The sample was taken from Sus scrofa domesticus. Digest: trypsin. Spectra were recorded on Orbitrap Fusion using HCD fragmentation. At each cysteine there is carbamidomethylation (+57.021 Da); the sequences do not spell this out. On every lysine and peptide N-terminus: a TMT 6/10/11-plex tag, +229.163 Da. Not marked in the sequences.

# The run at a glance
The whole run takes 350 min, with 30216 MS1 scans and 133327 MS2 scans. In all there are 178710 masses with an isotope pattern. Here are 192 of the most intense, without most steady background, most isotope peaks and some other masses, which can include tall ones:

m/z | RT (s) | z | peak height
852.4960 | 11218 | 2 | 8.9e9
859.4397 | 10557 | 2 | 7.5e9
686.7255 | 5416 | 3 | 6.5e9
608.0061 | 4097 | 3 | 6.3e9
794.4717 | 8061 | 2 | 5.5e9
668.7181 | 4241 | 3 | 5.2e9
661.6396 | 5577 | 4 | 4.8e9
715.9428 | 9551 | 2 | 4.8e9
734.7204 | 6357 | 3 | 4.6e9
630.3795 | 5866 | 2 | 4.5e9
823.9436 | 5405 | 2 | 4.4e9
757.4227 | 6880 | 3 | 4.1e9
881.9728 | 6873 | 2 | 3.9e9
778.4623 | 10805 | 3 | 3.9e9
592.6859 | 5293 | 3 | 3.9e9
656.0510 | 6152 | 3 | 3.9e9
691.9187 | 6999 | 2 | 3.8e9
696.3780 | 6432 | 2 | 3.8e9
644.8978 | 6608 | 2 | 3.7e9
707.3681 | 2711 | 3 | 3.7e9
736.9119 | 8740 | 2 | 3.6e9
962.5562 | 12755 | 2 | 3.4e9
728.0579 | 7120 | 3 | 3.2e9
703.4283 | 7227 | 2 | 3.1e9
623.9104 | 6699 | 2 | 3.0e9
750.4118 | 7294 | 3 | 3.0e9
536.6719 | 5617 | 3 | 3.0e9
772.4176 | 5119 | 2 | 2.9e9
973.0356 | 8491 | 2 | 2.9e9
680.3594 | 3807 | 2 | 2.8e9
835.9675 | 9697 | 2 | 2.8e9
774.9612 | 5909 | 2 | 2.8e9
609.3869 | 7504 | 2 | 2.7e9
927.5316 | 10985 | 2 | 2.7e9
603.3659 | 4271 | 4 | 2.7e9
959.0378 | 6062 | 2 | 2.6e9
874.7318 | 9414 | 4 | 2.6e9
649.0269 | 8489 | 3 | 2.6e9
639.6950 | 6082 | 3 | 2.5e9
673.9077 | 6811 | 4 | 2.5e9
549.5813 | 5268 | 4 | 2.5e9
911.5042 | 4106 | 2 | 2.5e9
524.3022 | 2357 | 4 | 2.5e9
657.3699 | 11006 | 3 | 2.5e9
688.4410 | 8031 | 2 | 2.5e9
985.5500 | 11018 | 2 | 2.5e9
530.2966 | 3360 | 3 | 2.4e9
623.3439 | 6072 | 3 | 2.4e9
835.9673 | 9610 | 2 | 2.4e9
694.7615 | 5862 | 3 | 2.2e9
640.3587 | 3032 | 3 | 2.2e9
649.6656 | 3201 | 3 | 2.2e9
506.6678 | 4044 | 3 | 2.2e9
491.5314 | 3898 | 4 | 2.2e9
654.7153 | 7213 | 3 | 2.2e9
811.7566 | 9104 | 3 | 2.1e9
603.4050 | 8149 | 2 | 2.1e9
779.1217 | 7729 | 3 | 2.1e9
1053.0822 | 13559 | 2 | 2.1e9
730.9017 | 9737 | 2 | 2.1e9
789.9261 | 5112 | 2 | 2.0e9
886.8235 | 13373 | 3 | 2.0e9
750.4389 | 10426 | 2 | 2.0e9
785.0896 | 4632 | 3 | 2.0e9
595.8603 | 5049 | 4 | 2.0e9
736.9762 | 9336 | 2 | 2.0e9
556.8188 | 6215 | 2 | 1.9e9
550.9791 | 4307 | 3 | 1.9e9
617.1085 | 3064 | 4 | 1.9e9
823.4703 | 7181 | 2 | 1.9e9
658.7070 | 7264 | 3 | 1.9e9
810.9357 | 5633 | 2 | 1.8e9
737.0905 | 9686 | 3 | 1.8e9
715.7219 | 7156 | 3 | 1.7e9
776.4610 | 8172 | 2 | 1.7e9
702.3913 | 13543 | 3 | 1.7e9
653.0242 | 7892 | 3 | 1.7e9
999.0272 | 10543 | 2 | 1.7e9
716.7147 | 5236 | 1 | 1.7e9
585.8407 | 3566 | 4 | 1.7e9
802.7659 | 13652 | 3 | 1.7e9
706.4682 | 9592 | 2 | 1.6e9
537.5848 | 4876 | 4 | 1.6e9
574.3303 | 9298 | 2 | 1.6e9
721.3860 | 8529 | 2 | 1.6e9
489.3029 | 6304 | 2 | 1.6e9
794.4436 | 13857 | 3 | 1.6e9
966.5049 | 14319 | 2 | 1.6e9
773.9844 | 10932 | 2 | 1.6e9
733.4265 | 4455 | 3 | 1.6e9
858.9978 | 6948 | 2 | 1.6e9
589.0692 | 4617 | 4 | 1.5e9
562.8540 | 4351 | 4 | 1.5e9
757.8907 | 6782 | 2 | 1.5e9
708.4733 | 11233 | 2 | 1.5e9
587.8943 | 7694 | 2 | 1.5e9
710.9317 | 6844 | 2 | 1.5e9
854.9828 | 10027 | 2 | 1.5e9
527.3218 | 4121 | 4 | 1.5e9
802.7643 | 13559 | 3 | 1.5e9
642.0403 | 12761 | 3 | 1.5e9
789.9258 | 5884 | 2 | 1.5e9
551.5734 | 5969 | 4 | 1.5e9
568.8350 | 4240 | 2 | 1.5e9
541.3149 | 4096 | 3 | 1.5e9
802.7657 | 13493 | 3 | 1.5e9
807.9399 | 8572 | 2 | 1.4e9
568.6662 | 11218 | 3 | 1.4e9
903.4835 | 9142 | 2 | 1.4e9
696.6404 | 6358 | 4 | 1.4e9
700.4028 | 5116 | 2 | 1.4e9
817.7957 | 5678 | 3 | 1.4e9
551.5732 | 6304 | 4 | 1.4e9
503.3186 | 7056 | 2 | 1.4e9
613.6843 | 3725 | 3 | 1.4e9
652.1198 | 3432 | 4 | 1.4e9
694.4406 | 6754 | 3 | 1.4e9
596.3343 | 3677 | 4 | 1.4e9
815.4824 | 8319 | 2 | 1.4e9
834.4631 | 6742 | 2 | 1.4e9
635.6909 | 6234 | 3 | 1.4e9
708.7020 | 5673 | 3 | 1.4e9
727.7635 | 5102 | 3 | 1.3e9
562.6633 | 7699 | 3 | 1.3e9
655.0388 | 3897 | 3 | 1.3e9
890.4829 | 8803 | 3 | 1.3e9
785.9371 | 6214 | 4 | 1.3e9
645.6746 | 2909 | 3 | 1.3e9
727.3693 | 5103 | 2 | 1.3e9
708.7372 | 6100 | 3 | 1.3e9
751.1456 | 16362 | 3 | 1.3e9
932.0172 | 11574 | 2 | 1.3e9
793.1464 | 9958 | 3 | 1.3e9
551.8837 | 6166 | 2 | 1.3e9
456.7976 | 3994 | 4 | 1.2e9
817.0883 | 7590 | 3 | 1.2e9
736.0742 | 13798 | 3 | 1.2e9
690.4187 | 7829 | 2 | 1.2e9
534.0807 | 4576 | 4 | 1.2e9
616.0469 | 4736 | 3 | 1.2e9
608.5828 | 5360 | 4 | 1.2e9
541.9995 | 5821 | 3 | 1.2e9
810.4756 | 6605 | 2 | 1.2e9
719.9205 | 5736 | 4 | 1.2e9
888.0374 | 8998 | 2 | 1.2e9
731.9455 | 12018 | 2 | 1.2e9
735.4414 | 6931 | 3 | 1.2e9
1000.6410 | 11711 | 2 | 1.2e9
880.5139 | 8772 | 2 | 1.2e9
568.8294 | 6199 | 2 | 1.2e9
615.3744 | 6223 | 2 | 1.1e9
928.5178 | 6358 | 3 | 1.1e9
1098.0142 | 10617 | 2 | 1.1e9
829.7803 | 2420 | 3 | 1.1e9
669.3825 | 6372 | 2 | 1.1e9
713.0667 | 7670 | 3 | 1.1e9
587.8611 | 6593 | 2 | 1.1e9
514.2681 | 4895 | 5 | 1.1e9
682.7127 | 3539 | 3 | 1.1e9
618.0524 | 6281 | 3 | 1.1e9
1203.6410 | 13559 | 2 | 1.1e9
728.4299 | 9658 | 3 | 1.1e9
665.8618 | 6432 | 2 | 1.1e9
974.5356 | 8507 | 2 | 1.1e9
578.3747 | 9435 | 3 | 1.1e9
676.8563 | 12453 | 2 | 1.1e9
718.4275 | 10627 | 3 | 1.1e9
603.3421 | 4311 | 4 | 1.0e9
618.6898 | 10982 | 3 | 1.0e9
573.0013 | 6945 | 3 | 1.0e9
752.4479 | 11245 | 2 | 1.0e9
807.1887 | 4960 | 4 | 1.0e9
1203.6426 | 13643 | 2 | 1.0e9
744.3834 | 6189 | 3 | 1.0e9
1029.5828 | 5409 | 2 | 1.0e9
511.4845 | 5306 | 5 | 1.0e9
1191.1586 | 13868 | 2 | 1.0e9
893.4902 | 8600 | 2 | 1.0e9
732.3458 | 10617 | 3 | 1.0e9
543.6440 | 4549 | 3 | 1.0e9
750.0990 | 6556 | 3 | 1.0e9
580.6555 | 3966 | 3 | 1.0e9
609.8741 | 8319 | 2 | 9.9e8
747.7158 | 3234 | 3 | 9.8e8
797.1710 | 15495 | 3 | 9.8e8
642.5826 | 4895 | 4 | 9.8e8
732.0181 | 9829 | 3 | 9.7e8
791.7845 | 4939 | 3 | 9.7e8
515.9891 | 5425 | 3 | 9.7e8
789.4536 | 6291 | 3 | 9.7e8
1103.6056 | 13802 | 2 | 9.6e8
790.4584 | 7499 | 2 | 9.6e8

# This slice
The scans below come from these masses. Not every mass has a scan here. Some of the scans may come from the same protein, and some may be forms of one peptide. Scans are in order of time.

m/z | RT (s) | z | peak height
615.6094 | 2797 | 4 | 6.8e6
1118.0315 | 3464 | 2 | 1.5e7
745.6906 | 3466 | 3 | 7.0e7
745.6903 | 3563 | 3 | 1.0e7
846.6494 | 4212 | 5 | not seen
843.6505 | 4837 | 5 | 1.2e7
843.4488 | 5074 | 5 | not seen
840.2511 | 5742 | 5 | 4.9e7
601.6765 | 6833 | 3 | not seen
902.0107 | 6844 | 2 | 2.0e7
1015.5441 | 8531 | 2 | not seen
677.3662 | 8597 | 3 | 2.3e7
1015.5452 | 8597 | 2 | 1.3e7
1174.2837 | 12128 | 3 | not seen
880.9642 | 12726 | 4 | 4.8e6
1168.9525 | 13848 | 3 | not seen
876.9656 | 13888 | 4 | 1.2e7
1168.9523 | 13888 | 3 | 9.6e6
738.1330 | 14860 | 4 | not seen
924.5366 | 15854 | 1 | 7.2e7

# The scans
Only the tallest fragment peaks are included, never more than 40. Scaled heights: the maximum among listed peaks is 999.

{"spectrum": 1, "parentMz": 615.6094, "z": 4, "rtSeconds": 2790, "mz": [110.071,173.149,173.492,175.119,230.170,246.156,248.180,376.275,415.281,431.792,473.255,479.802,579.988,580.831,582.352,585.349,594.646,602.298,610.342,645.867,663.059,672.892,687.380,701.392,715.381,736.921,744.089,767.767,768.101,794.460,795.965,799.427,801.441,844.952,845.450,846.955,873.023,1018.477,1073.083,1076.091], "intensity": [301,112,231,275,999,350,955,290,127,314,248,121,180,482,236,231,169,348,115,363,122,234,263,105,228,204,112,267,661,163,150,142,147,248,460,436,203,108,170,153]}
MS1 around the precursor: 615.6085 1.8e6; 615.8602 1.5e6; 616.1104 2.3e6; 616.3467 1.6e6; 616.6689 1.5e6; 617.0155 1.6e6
What each peak is: 376.275 = y1, 431.792 = y3(2+), 645.867 = y7(2+), 873.023 = y9(2+), 582.352 = y9(3+), 663.059 = y11(3+), 473.255 = b2, 602.298 = b3, 715.381 = b4, 585.349 = b6(2+), 799.427 = b10(2+), 230.170 = cleaved tag
Assignment: QDEIPKPSEDKEK
Estimated probability: 99%
Also possible: -
From: Titin (A0A8D1CN76)

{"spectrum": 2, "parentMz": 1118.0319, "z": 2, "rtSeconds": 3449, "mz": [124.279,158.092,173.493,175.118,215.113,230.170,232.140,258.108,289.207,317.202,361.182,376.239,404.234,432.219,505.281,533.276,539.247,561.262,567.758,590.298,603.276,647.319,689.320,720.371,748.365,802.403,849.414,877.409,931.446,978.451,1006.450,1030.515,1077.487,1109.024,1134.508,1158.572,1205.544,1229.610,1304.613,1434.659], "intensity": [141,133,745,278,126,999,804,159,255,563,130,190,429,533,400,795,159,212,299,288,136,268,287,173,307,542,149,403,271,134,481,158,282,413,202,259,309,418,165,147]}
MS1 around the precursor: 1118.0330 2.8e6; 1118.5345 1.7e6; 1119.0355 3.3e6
What each peak is: 175.118 = y1, 232.140 = y2, 361.182 = y3, 432.219 = y4, 561.262 = y5, 689.320 = y6, 802.403 = y7, 931.446 = y8, 1030.515 = y9, 1158.572 = y11, 1229.610 = y12, 317.202 = b1, 404.234 = b2, 533.276 = b3, 590.298 = b4, 647.319 = b5, 748.365 = b6, 877.409 = b7, 1006.450 = b8, 1077.487 = b9, 1134.508 = b10, 1205.544 = b11, 1304.613 = b12, 158.092 = y1-NH3, 215.113 = y2-NH3, 289.207 = a1, 376.239 = a2, 505.281 = a3, 720.371 = a6, 849.414 = a7, 978.451 = a8, 1109.024 = parent-H2O(2+), 258.108 = int(QE), 230.170 = cleaved tag
Assignment: SSEGGTEEAGAVEIQEAEGR
Estimated probability: 99%
Also possible: -
From: Titin (A0A8D1CN76)

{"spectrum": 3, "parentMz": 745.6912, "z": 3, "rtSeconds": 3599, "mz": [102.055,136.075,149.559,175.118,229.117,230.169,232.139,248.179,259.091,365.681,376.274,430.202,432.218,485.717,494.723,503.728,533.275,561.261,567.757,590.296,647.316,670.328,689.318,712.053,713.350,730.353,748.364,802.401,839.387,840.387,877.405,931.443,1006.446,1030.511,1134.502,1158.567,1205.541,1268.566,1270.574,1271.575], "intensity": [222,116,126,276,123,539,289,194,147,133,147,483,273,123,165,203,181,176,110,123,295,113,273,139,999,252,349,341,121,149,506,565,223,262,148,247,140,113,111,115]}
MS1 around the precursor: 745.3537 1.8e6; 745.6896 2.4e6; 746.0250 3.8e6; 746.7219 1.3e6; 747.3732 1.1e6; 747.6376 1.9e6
The same neutral mass as scan 2, in a different charge state, but 2 min later. The peaks in common include scan 2's y2, y4, y5, y6, y7, y8, y9 and y11.
What each peak is: 175.118 = y1, 232.139 = y2, 432.218 = y4, 561.261 = y5, 689.318 = y6, 802.401 = y7, 931.443 = y8, 1030.511 = y9, 1158.567 = y11, 533.275 = b3, 590.296 = b4, 647.316 = b5, 748.364 = b6, 877.405 = b7, 1006.446 = b8, 1134.502 = b10, 1205.541 = b11, 730.353 = b6-H2O, 229.117 = int(VE), 259.091 = int(EE), 102.055 = imm E, 230.169 = cleaved tag
Assignment: SSEGGTEEAGAVEIQEAEGR
Estimated probability: 99%
Also possible: -
From: Titin (A0A8D1CN76)

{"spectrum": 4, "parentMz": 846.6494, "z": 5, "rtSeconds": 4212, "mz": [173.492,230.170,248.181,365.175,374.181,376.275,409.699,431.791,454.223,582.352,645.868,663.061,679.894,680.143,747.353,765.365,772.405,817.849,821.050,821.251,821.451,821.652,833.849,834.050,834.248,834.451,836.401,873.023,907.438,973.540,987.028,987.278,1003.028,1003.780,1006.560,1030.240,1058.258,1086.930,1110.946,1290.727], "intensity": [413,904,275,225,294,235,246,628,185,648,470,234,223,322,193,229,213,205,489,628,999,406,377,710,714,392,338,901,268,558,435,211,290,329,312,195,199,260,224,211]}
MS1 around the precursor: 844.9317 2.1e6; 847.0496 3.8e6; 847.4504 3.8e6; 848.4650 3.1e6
Relative to scan 1, the neutral mass is about 1769.80 Da heavier. The peaks in common include scan 1's y1, y3(2+), y7(2+), y9(2+), y9(3+) and y11(3+).
What each peak is: 376.275 = y1, 431.791 = y3(2+), 1290.727 = y7, 645.868 = y7(2+), 873.023 = y9(2+), 582.352 = y9(3+), 663.061 = y11(3+), 973.540 = y17(3+), 1006.560 = y18(3+), 1030.240 = y19(3+), 765.365 = b5, 836.401 = b6, 907.438 = b7, 747.353 = b5-H2O, 772.405 = b6-CH4SO, 833.849 = parent-CH4SO(5+), 230.170 = cleaved tag, 834.050 = parent-CH4SO(5+) isotope, 834.248 = parent-CH4SO(5+) 2nd isotope, 834.451 = parent-CH4SO(5+) 3rd isotope
Assignment: AM(ox)DTTAASM(ox)AVSDEKQDEIPKPSEDKEK
Estimated probability: 90%
Also possible: -
From: Titin (A0A8D1CN76)

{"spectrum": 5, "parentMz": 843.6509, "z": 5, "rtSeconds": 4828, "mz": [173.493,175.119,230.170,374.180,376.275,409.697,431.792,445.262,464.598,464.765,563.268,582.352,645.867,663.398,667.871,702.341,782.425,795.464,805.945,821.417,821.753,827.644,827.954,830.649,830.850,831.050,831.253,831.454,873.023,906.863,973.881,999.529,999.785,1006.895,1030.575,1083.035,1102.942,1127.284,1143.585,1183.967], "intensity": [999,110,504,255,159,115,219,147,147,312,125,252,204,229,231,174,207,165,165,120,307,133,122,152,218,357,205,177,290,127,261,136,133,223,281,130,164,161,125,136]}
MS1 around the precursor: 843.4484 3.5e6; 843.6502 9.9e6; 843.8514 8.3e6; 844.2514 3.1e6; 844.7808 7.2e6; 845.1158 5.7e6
What each peak is: 376.275 = y1, 431.792 = y3(2+), 645.867 = y7(2+), 873.023 = y9(2+), 582.352 = y9(3+), 1102.942 = y21(3+), 1183.967 = y24(3+), 563.268 = b3, 830.649 = parent-CH4SO(5+), 230.170 = cleaved tag, 830.850 = parent-CH4SO(5+) isotope, 831.050 = parent-CH4SO(5+) 2nd isotope, 831.253 = parent-CH4SO(5+) 3rd isotope
Assignment: AM(ox)DTTAASMAVSDEKQDEIPKPSEDKEK as its M+1 isotope
Estimated probability: 60%
Also possible: -
From: Titin (A0A8D1CN76), if the peptide is right

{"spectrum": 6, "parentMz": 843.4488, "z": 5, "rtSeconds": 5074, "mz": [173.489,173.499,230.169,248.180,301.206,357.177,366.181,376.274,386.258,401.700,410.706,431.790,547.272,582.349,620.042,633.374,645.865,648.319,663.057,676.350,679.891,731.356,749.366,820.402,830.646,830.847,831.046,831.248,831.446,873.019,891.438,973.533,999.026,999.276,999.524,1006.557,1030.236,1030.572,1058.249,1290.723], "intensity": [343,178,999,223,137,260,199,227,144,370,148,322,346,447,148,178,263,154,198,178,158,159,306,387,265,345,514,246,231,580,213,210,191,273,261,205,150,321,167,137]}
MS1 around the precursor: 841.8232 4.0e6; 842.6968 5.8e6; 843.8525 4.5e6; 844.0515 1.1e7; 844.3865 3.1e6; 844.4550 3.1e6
Relative to scan 4, the neutral mass is about 16.00 Da lighter. The peaks in common include that scan's y7, y7(2+), y9(2+), y9(3+), y11(3+), y17(3+), y18(3+) and y19(3+). Moved by the same mass: scan 4's b5 to 749.366, b6 to 820.402, b7 to 891.438.
What each peak is: 376.274 = y1, 431.790 = y3(2+), 1290.723 = y7, 645.865 = y7(2+), 873.019 = y9(2+), 582.349 = y9(3+), 620.042 = y10(3+), 663.057 = y11(3+), 973.533 = y17(3+), 1006.557 = y18(3+), 1030.236 = y19(3+), 301.206 = b1, 547.272 = b3, 648.319 = b4, 749.366 = b5, 820.402 = b6, 891.438 = b7, 731.356 = b5-H2O, 830.646 = parent-CH4SO(5+), 230.169 = cleaved tag, 830.847 = parent-CH4SO(5+) isotope, 831.046 = parent-CH4SO(5+) 2nd isotope, 831.248 = parent-CH4SO(5+) 3rd isotope, 1030.572 = y19(3+) isotope
Assignment: AMDTTAASM(ox)AVSDEKQDEIPKPSEDKEK
Estimated probability: 99%
Also possible: -
From: Titin (A0A8D1CN76)

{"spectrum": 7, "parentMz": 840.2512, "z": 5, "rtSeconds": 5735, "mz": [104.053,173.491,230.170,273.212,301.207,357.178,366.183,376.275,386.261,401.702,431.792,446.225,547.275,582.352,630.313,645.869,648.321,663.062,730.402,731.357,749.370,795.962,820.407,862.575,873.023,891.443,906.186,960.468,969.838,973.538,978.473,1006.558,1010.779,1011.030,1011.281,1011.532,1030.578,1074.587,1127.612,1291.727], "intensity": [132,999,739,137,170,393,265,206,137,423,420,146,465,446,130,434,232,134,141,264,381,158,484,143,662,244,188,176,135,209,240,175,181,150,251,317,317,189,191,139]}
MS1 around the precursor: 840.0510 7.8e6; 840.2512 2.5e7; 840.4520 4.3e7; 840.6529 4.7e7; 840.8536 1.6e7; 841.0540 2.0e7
Compared with scan 6, the neutral mass is about 15.99 Da lighter. Recurring here: that scan's y1, y3(2+), y7(2+), y9(2+), y9(3+), y11(3+), y17(3+) and y18(3+).
What each peak is: 376.275 = y1, 862.575 = y3, 431.792 = y3(2+), 645.869 = y7(2+), 873.023 = y9(2+), 582.352 = y9(3+), 663.062 = y11(3+), 906.186 = y15(3+), 973.538 = y17(3+), 1006.558 = y18(3+), 301.207 = b1, 547.275 = b3, 648.321 = b4, 749.370 = b5, 820.407 = b6, 891.443 = b7, 978.473 = b8, 969.838 = b21(3+), 630.313 = b4-H2O, 731.357 = b5-H2O, 960.468 = b8-H2O, 273.212 = a1, 104.053 = imm M, 230.170 = cleaved tag
Assignment: AMDTTAASMAVSDEKQDEIPKPSEDKEK
Estimated probability: 99%
Also possible: -
From: Titin (A0A8D1CN76)

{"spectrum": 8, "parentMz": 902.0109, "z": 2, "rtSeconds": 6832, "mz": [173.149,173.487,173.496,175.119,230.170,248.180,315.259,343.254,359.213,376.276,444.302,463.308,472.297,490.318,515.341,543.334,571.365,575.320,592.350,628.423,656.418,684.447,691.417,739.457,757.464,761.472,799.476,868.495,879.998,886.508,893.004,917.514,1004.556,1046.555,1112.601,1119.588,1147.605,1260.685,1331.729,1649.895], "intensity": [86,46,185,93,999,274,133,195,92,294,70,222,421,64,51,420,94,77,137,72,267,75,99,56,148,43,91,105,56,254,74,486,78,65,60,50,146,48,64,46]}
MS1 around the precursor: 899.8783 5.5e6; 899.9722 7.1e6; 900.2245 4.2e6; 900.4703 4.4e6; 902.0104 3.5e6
What each peak is: 376.276 = y1, 463.308 = y2, 592.350 = y3, 691.417 = y4, 917.514 = y6, 1046.555 = y7, 1147.605 = y8, 1260.685 = y9, 1331.729 = y10, 343.254 = b1, 472.297 = b2, 543.334 = b3, 656.418 = b4, 757.464 = b5, 886.508 = b6, 1112.601 = b8, 575.320 = y3-NH3, 739.457 = b5-H2O, 868.495 = b6-H2O, 315.259 = a1, 444.302 = a2, 515.341 = a3, 628.423 = a4, 893.004 = parent-H2O(2+), 230.170 = cleaved tag
Assignment: LEAITEPEVESK
Estimated probability: 99%
Also possible: -
From: Titin (A0A8D1CN76)

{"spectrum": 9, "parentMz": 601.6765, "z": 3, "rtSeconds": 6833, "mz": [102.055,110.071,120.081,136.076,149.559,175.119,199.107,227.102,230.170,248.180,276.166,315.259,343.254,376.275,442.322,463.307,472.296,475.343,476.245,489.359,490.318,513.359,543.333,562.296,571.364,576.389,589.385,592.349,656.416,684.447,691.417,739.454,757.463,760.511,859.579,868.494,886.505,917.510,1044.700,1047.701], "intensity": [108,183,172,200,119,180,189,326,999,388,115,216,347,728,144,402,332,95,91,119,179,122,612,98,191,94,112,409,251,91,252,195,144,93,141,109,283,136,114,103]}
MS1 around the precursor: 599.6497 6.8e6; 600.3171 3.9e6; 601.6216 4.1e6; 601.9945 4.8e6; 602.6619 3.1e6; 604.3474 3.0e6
Same neutral mass as scan 8, at another charge and at about the same time. The peaks in common include that scan's b4, b5, b6, y1, y2, y3, y4 and y6.
What each peak is: 376.275 = y1, 463.307 = y2, 592.349 = y3, 691.417 = y4, 917.510 = y6, 343.254 = b1, 472.296 = b2, 543.333 = b3, 656.416 = b4, 757.463 = b5, 886.505 = b6, 739.454 = b5-H2O, 868.494 = b6-H2O, 315.259 = a1, 199.107 = int(EP-CO), 227.102 = int(EP), 102.055 = imm E, 230.170 = cleaved tag
Assignment: LEAITEPEVESK
Estimated probability: 99%
Also possible: -
From: Titin (A0A8D1CN76)

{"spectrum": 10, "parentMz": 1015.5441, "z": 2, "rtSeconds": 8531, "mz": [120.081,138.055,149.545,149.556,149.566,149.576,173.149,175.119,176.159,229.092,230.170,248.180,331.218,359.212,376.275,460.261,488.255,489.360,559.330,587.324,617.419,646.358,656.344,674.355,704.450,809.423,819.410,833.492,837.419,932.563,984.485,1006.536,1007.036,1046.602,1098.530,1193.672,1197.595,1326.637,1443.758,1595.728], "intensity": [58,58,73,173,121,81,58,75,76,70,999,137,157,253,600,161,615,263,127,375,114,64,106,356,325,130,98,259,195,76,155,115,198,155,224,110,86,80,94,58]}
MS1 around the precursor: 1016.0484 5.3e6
What each peak is: 376.275 = y1, 489.360 = y2, 617.419 = y3, 704.450 = y4, 833.492 = y5, 932.563 = y6, 1046.602 = y7, 1193.672 = y8, 1443.758 = y10, 359.212 = b1, 488.255 = b2, 587.324 = b3, 674.355 = b4, 837.419 = b5, 984.485 = b6, 1098.530 = b7, 1197.595 = b8, 1326.637 = b9, 656.344 = b4-H2O, 819.410 = b5-H2O, 331.218 = a1, 460.261 = a2, 559.330 = a3, 646.358 = a4, 809.423 = a5, 1006.536 = parent-H2O(2+), 1007.036 = parent-NH3(2+), 120.081 = imm F, 230.170 = cleaved tag
Assignment: EEVSYFNVESQLK
Estimated probability: 99%
Also possible: -
From: Titin (A0A8D1CN76)

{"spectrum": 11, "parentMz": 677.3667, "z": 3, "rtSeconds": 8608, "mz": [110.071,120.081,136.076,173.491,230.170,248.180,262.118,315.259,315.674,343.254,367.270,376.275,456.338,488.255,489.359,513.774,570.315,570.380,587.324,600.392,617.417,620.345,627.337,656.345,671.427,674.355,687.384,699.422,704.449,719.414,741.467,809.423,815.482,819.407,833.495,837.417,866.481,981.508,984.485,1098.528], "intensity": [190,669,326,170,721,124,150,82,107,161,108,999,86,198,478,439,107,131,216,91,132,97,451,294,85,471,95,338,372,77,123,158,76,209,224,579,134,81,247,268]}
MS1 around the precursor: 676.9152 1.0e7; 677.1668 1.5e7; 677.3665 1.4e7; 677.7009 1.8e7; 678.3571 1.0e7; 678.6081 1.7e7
Same neutral mass as scan 10, at another charge. Shared peaks include scan 10's b5, b6, b7, y1, y2, y3, y4 and y5.
What each peak is: 376.275 = y1, 489.359 = y2, 617.417 = y3, 704.449 = y4, 833.495 = y5, 488.255 = b2, 587.324 = b3, 674.355 = b4, 837.417 = b5, 984.485 = b6, 1098.528 = b7, 600.392 = y3-NH3, 815.482 = y5-H2O, 656.345 = b4-H2O, 819.407 = b5-H2O, 809.423 = a5, 262.118 = int(FN), 120.081 = imm F, 136.076 = imm Y, 230.170 = cleaved tag
Assignment: EEVSYFNVESQLK
Estimated probability: 99%
Also possible: -
From: Titin (A0A8D1CN76)
Probable second peptide in the scan: RDELPADLNPLEHDFVEDK/4 at m/z 678.36, with 620.345 = y3, 719.414 = y4, 866.481 = y5, 981.508 = y6

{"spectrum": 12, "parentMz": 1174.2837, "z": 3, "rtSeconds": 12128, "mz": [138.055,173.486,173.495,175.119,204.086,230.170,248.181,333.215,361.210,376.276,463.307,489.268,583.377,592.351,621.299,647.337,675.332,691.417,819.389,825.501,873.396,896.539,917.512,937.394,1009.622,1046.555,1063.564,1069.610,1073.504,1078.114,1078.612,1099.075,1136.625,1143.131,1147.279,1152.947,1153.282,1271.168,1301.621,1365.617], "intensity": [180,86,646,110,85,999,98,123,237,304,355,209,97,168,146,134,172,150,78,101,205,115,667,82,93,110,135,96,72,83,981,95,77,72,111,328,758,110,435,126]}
Compared with scan 9, this peptide measures about 1717.82 Da heavier. The peaks in common include that scan's y1, y2, y3, y4 and y6.
What each peak is: 376.276 = y1, 463.307 = y2, 592.351 = y3, 691.417 = y4, 917.512 = y6, 1046.555 = y7, 1078.612 = y15(2+), 361.210 = b1, 489.268 = b2, 675.332 = b4, 937.394 = b6, 1365.617 = b10, 1069.610 = y15-H2O(2+), 873.396 = b6-CH4SO, 1301.621 = b10-CH4SO, 333.215 = a1, 647.337 = a4, 1152.947 = parent-CH4SO(3+), 583.377 = int(PQK), 825.501 = int(PQKLE), 896.539 = int(PQKLEA), 230.170 = cleaved tag, 1153.282 = parent-CH4SO(3+) isotope
Assignment: MQGEM(ox)DSLLDPQKLEAITEPEVESK
Estimated probability: 90%
Also possible: -
From: Titin (A0A8D1CN76)

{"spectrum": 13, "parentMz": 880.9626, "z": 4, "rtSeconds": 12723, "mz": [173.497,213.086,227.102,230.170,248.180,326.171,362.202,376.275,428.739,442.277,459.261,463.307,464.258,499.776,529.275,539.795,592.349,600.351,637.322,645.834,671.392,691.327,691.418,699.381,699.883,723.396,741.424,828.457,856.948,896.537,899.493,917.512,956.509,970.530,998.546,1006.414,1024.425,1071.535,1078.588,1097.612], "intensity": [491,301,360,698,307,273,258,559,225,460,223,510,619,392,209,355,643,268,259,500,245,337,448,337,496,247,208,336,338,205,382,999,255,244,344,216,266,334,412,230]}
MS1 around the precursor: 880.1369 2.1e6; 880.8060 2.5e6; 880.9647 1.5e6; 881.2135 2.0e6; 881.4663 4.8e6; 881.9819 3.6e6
The same neutral mass as scan 12, in a different charge state, but 10 min later. A modification may sit on another residue here, which would move the fragments between the two sites. The peaks in common include that scan's y1, y2, y3, y4 and y6.
What each peak is: 376.275 = y1, 463.307 = y2, 592.349 = y3, 691.418 = y4, 917.512 = y6, 459.261 = y6(2+), 691.327 = b4, 1024.425 = b7, 1006.414 = b7-H2O, 326.171 = int(LDP), 896.537 = int(PQKLEA), 230.170 = cleaved tag
Assignment: M(ox)QGEMDSLLDPQKLEAITEPEVESK
Estimated probability: 85%
Also possible: -
From: Titin (A0A8D1CN76)
Probable second peptide in the scan: AVAEAGQAAVTQAAEAAASAVEPVAR/3 at m/z 880.14, with 442.277 = y4, 600.351 = b4, 671.392 = b5, 741.424 = y7, 828.457 = y8, 899.493 = y9, 970.530 = y10, 998.546 = b9, 1097.612 = b10

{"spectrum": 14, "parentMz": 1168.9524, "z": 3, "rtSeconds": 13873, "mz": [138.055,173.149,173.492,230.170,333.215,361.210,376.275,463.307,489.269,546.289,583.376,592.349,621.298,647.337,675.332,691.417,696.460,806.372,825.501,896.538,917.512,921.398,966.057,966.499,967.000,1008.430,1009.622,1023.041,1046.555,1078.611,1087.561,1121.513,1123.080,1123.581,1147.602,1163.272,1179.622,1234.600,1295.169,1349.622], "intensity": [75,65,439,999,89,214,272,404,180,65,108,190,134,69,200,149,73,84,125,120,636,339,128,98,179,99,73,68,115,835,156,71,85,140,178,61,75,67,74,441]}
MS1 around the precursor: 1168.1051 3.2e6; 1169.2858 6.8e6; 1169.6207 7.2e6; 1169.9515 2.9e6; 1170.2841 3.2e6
Relative to scan 13, this peptide measures about 15.99 Da lighter. Shared peaks include that scan's y1, y2, y3, y4 and y6. Shifted by that mass: scan 13's b4 to 675.332, b7 to 1008.430.
What each peak is: 376.275 = y1, 463.307 = y2, 592.349 = y3, 691.417 = y4, 917.512 = y6, 1046.555 = y7, 1147.602 = y8, 966.057 = y13(2+), 1078.611 = y15(2+), 361.210 = b1, 489.269 = b2, 546.289 = b3, 675.332 = b4, 806.372 = b5, 921.398 = b6, 1008.430 = b7, 1121.513 = b8, 1234.600 = b9, 1349.622 = b10, 966.499 = b13(2+), 1023.041 = b14(2+), 1087.561 = b15(2+), 1123.080 = b16(2+), 1179.622 = b17(2+), 333.215 = a1, 647.337 = a4, 1163.272 = parent-NH3(3+), 583.376 = int(PQK), 696.460 = int(PQKL), 825.501 = int(PQKLE), 896.538 = int(PQKLEA), 230.170 = cleaved tag, 967.000 = b13(2+) isotope, 1123.581 = b16(2+) isotope
Assignment: MQGEMDSLLDPQKLEAITEPEVESK
Estimated probability: 99%
Also possible: -
From: Titin (A0A8D1CN76)

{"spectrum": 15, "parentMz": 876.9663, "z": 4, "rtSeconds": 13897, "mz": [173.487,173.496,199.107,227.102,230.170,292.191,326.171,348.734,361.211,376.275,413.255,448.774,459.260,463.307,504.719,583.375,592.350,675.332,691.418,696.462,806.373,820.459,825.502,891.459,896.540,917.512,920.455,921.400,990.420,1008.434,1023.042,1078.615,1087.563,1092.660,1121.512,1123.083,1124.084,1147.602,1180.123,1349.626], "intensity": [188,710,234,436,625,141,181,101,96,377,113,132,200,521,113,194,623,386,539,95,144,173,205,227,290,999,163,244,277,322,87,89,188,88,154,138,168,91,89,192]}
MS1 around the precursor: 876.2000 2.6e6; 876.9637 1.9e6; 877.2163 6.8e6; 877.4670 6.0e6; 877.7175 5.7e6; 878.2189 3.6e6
The same neutral mass as scan 14, in a different charge state and at about the same time. Recurring here: scan 14's b16(2+), y1, y2, y3, y4, y6, y8 and y15(2+).
What each peak is: 376.275 = y1, 463.307 = y2, 592.350 = y3, 691.418 = y4, 820.459 = y5, 917.512 = y6, 459.260 = y6(2+), 1147.602 = y8, 1078.615 = y15(2+), 361.211 = b1, 675.332 = b4, 806.373 = b5, 921.400 = b6, 1008.434 = b7, 1121.512 = b8, 1349.626 = b10, 1023.042 = b14(2+), 1087.563 = b15(2+), 1123.083 = b16(2+), 990.420 = b7-H2O, 199.107 = int(EP-CO), 227.102 = int(EP), 326.171 = int(LDP), 583.375 = int(PQK), 696.462 = int(PQKL), 825.502 = int(PQKLE), 896.540 = int(PQKLEA), 230.170 = cleaved tag
Assignment: MQGEMDSLLDPQKLEAITEPEVESK
Estimated probability: 99%
Also possible: -
From: Titin (A0A8D1CN76)

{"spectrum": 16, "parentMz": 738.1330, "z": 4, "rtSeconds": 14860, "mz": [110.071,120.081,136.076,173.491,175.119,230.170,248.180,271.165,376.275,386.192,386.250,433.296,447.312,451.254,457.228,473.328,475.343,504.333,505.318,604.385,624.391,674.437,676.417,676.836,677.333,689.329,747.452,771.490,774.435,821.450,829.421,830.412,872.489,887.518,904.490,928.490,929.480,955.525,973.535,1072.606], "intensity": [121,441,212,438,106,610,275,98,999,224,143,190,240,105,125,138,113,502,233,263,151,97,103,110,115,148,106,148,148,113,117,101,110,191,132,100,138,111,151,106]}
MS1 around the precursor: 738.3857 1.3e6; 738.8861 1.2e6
What each peak is: 376.275 = y1, 504.333 = y2, 674.437 = y4, 771.490 = y5, 386.250 = y5(2+), 774.435 = b5, 887.518 = b6, 230.170 = cleaved tag
Assignment: ALCSLICEEM(ox)NILGAEEPGIQK
Estimated probability: 90%
Also possible: -
From: Titin (A0A8D1CN76)

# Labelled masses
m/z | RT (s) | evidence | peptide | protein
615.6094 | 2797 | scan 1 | QDEIPKPSEDKEK | Titin (A0A8D1CN76)
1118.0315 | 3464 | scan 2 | SSEGGTEEAGAVEIQEAEGR | Titin (A0A8D1CN76)
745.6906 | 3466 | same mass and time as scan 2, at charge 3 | SSEGGTEEAGAVEIQEAEGR | Titin (A0A8D1CN76)
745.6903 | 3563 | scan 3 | SSEGGTEEAGAVEIQEAEGR | Titin (A0A8D1CN76)
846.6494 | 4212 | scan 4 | AM(ox)DTTAASM(ox)AVSDEKQDEIPKPSEDKEK | Titin (A0A8D1CN76)
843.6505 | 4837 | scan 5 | AM(ox)DTTAASMAVSDEKQDEIPKPSEDKEK as its M+1 isotope (uncertain) | Titin (A0A8D1CN76), if the peptide is right
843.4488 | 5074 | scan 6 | AMDTTAASM(ox)AVSDEKQDEIPKPSEDKEK | Titin (A0A8D1CN76)
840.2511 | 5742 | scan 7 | AMDTTAASMAVSDEKQDEIPKPSEDKEK | Titin (A0A8D1CN76)
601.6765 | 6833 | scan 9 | LEAITEPEVESK | Titin (A0A8D1CN76)
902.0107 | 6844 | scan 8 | LEAITEPEVESK | Titin (A0A8D1CN76)
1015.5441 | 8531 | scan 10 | EEVSYFNVESQLK | Titin (A0A8D1CN76)
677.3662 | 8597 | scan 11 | EEVSYFNVESQLK | Titin (A0A8D1CN76)
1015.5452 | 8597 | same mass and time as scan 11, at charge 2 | EEVSYFNVESQLK | Titin (A0A8D1CN76)
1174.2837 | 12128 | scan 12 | MQGEM(ox)DSLLDPQKLEAITEPEVESK | Titin (A0A8D1CN76)
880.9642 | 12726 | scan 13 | M(ox)QGEMDSLLDPQKLEAITEPEVESK | Titin (A0A8D1CN76)
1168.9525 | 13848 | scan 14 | MQGEMDSLLDPQKLEAITEPEVESK | Titin (A0A8D1CN76)
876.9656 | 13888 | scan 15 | MQGEMDSLLDPQKLEAITEPEVESK | Titin (A0A8D1CN76)
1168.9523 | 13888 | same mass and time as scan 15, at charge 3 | MQGEMDSLLDPQKLEAITEPEVESK | Titin (A0A8D1CN76)
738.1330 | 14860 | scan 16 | ALCSLICEEM(ox)NILGAEEPGIQK | Titin (A0A8D1CN76)
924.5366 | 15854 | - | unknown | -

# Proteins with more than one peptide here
- Scans 1, 2, 3, 4, 6, 7, 8, 9, 10, 11, 12, 13, 14, 15 and 16: 7 peptides of Titin (A0A8D1CN76). These scans cover residues 4214-4235, 4239-4263 and 4269-4329 of its 27023 residues. Scan 5 may belong here too.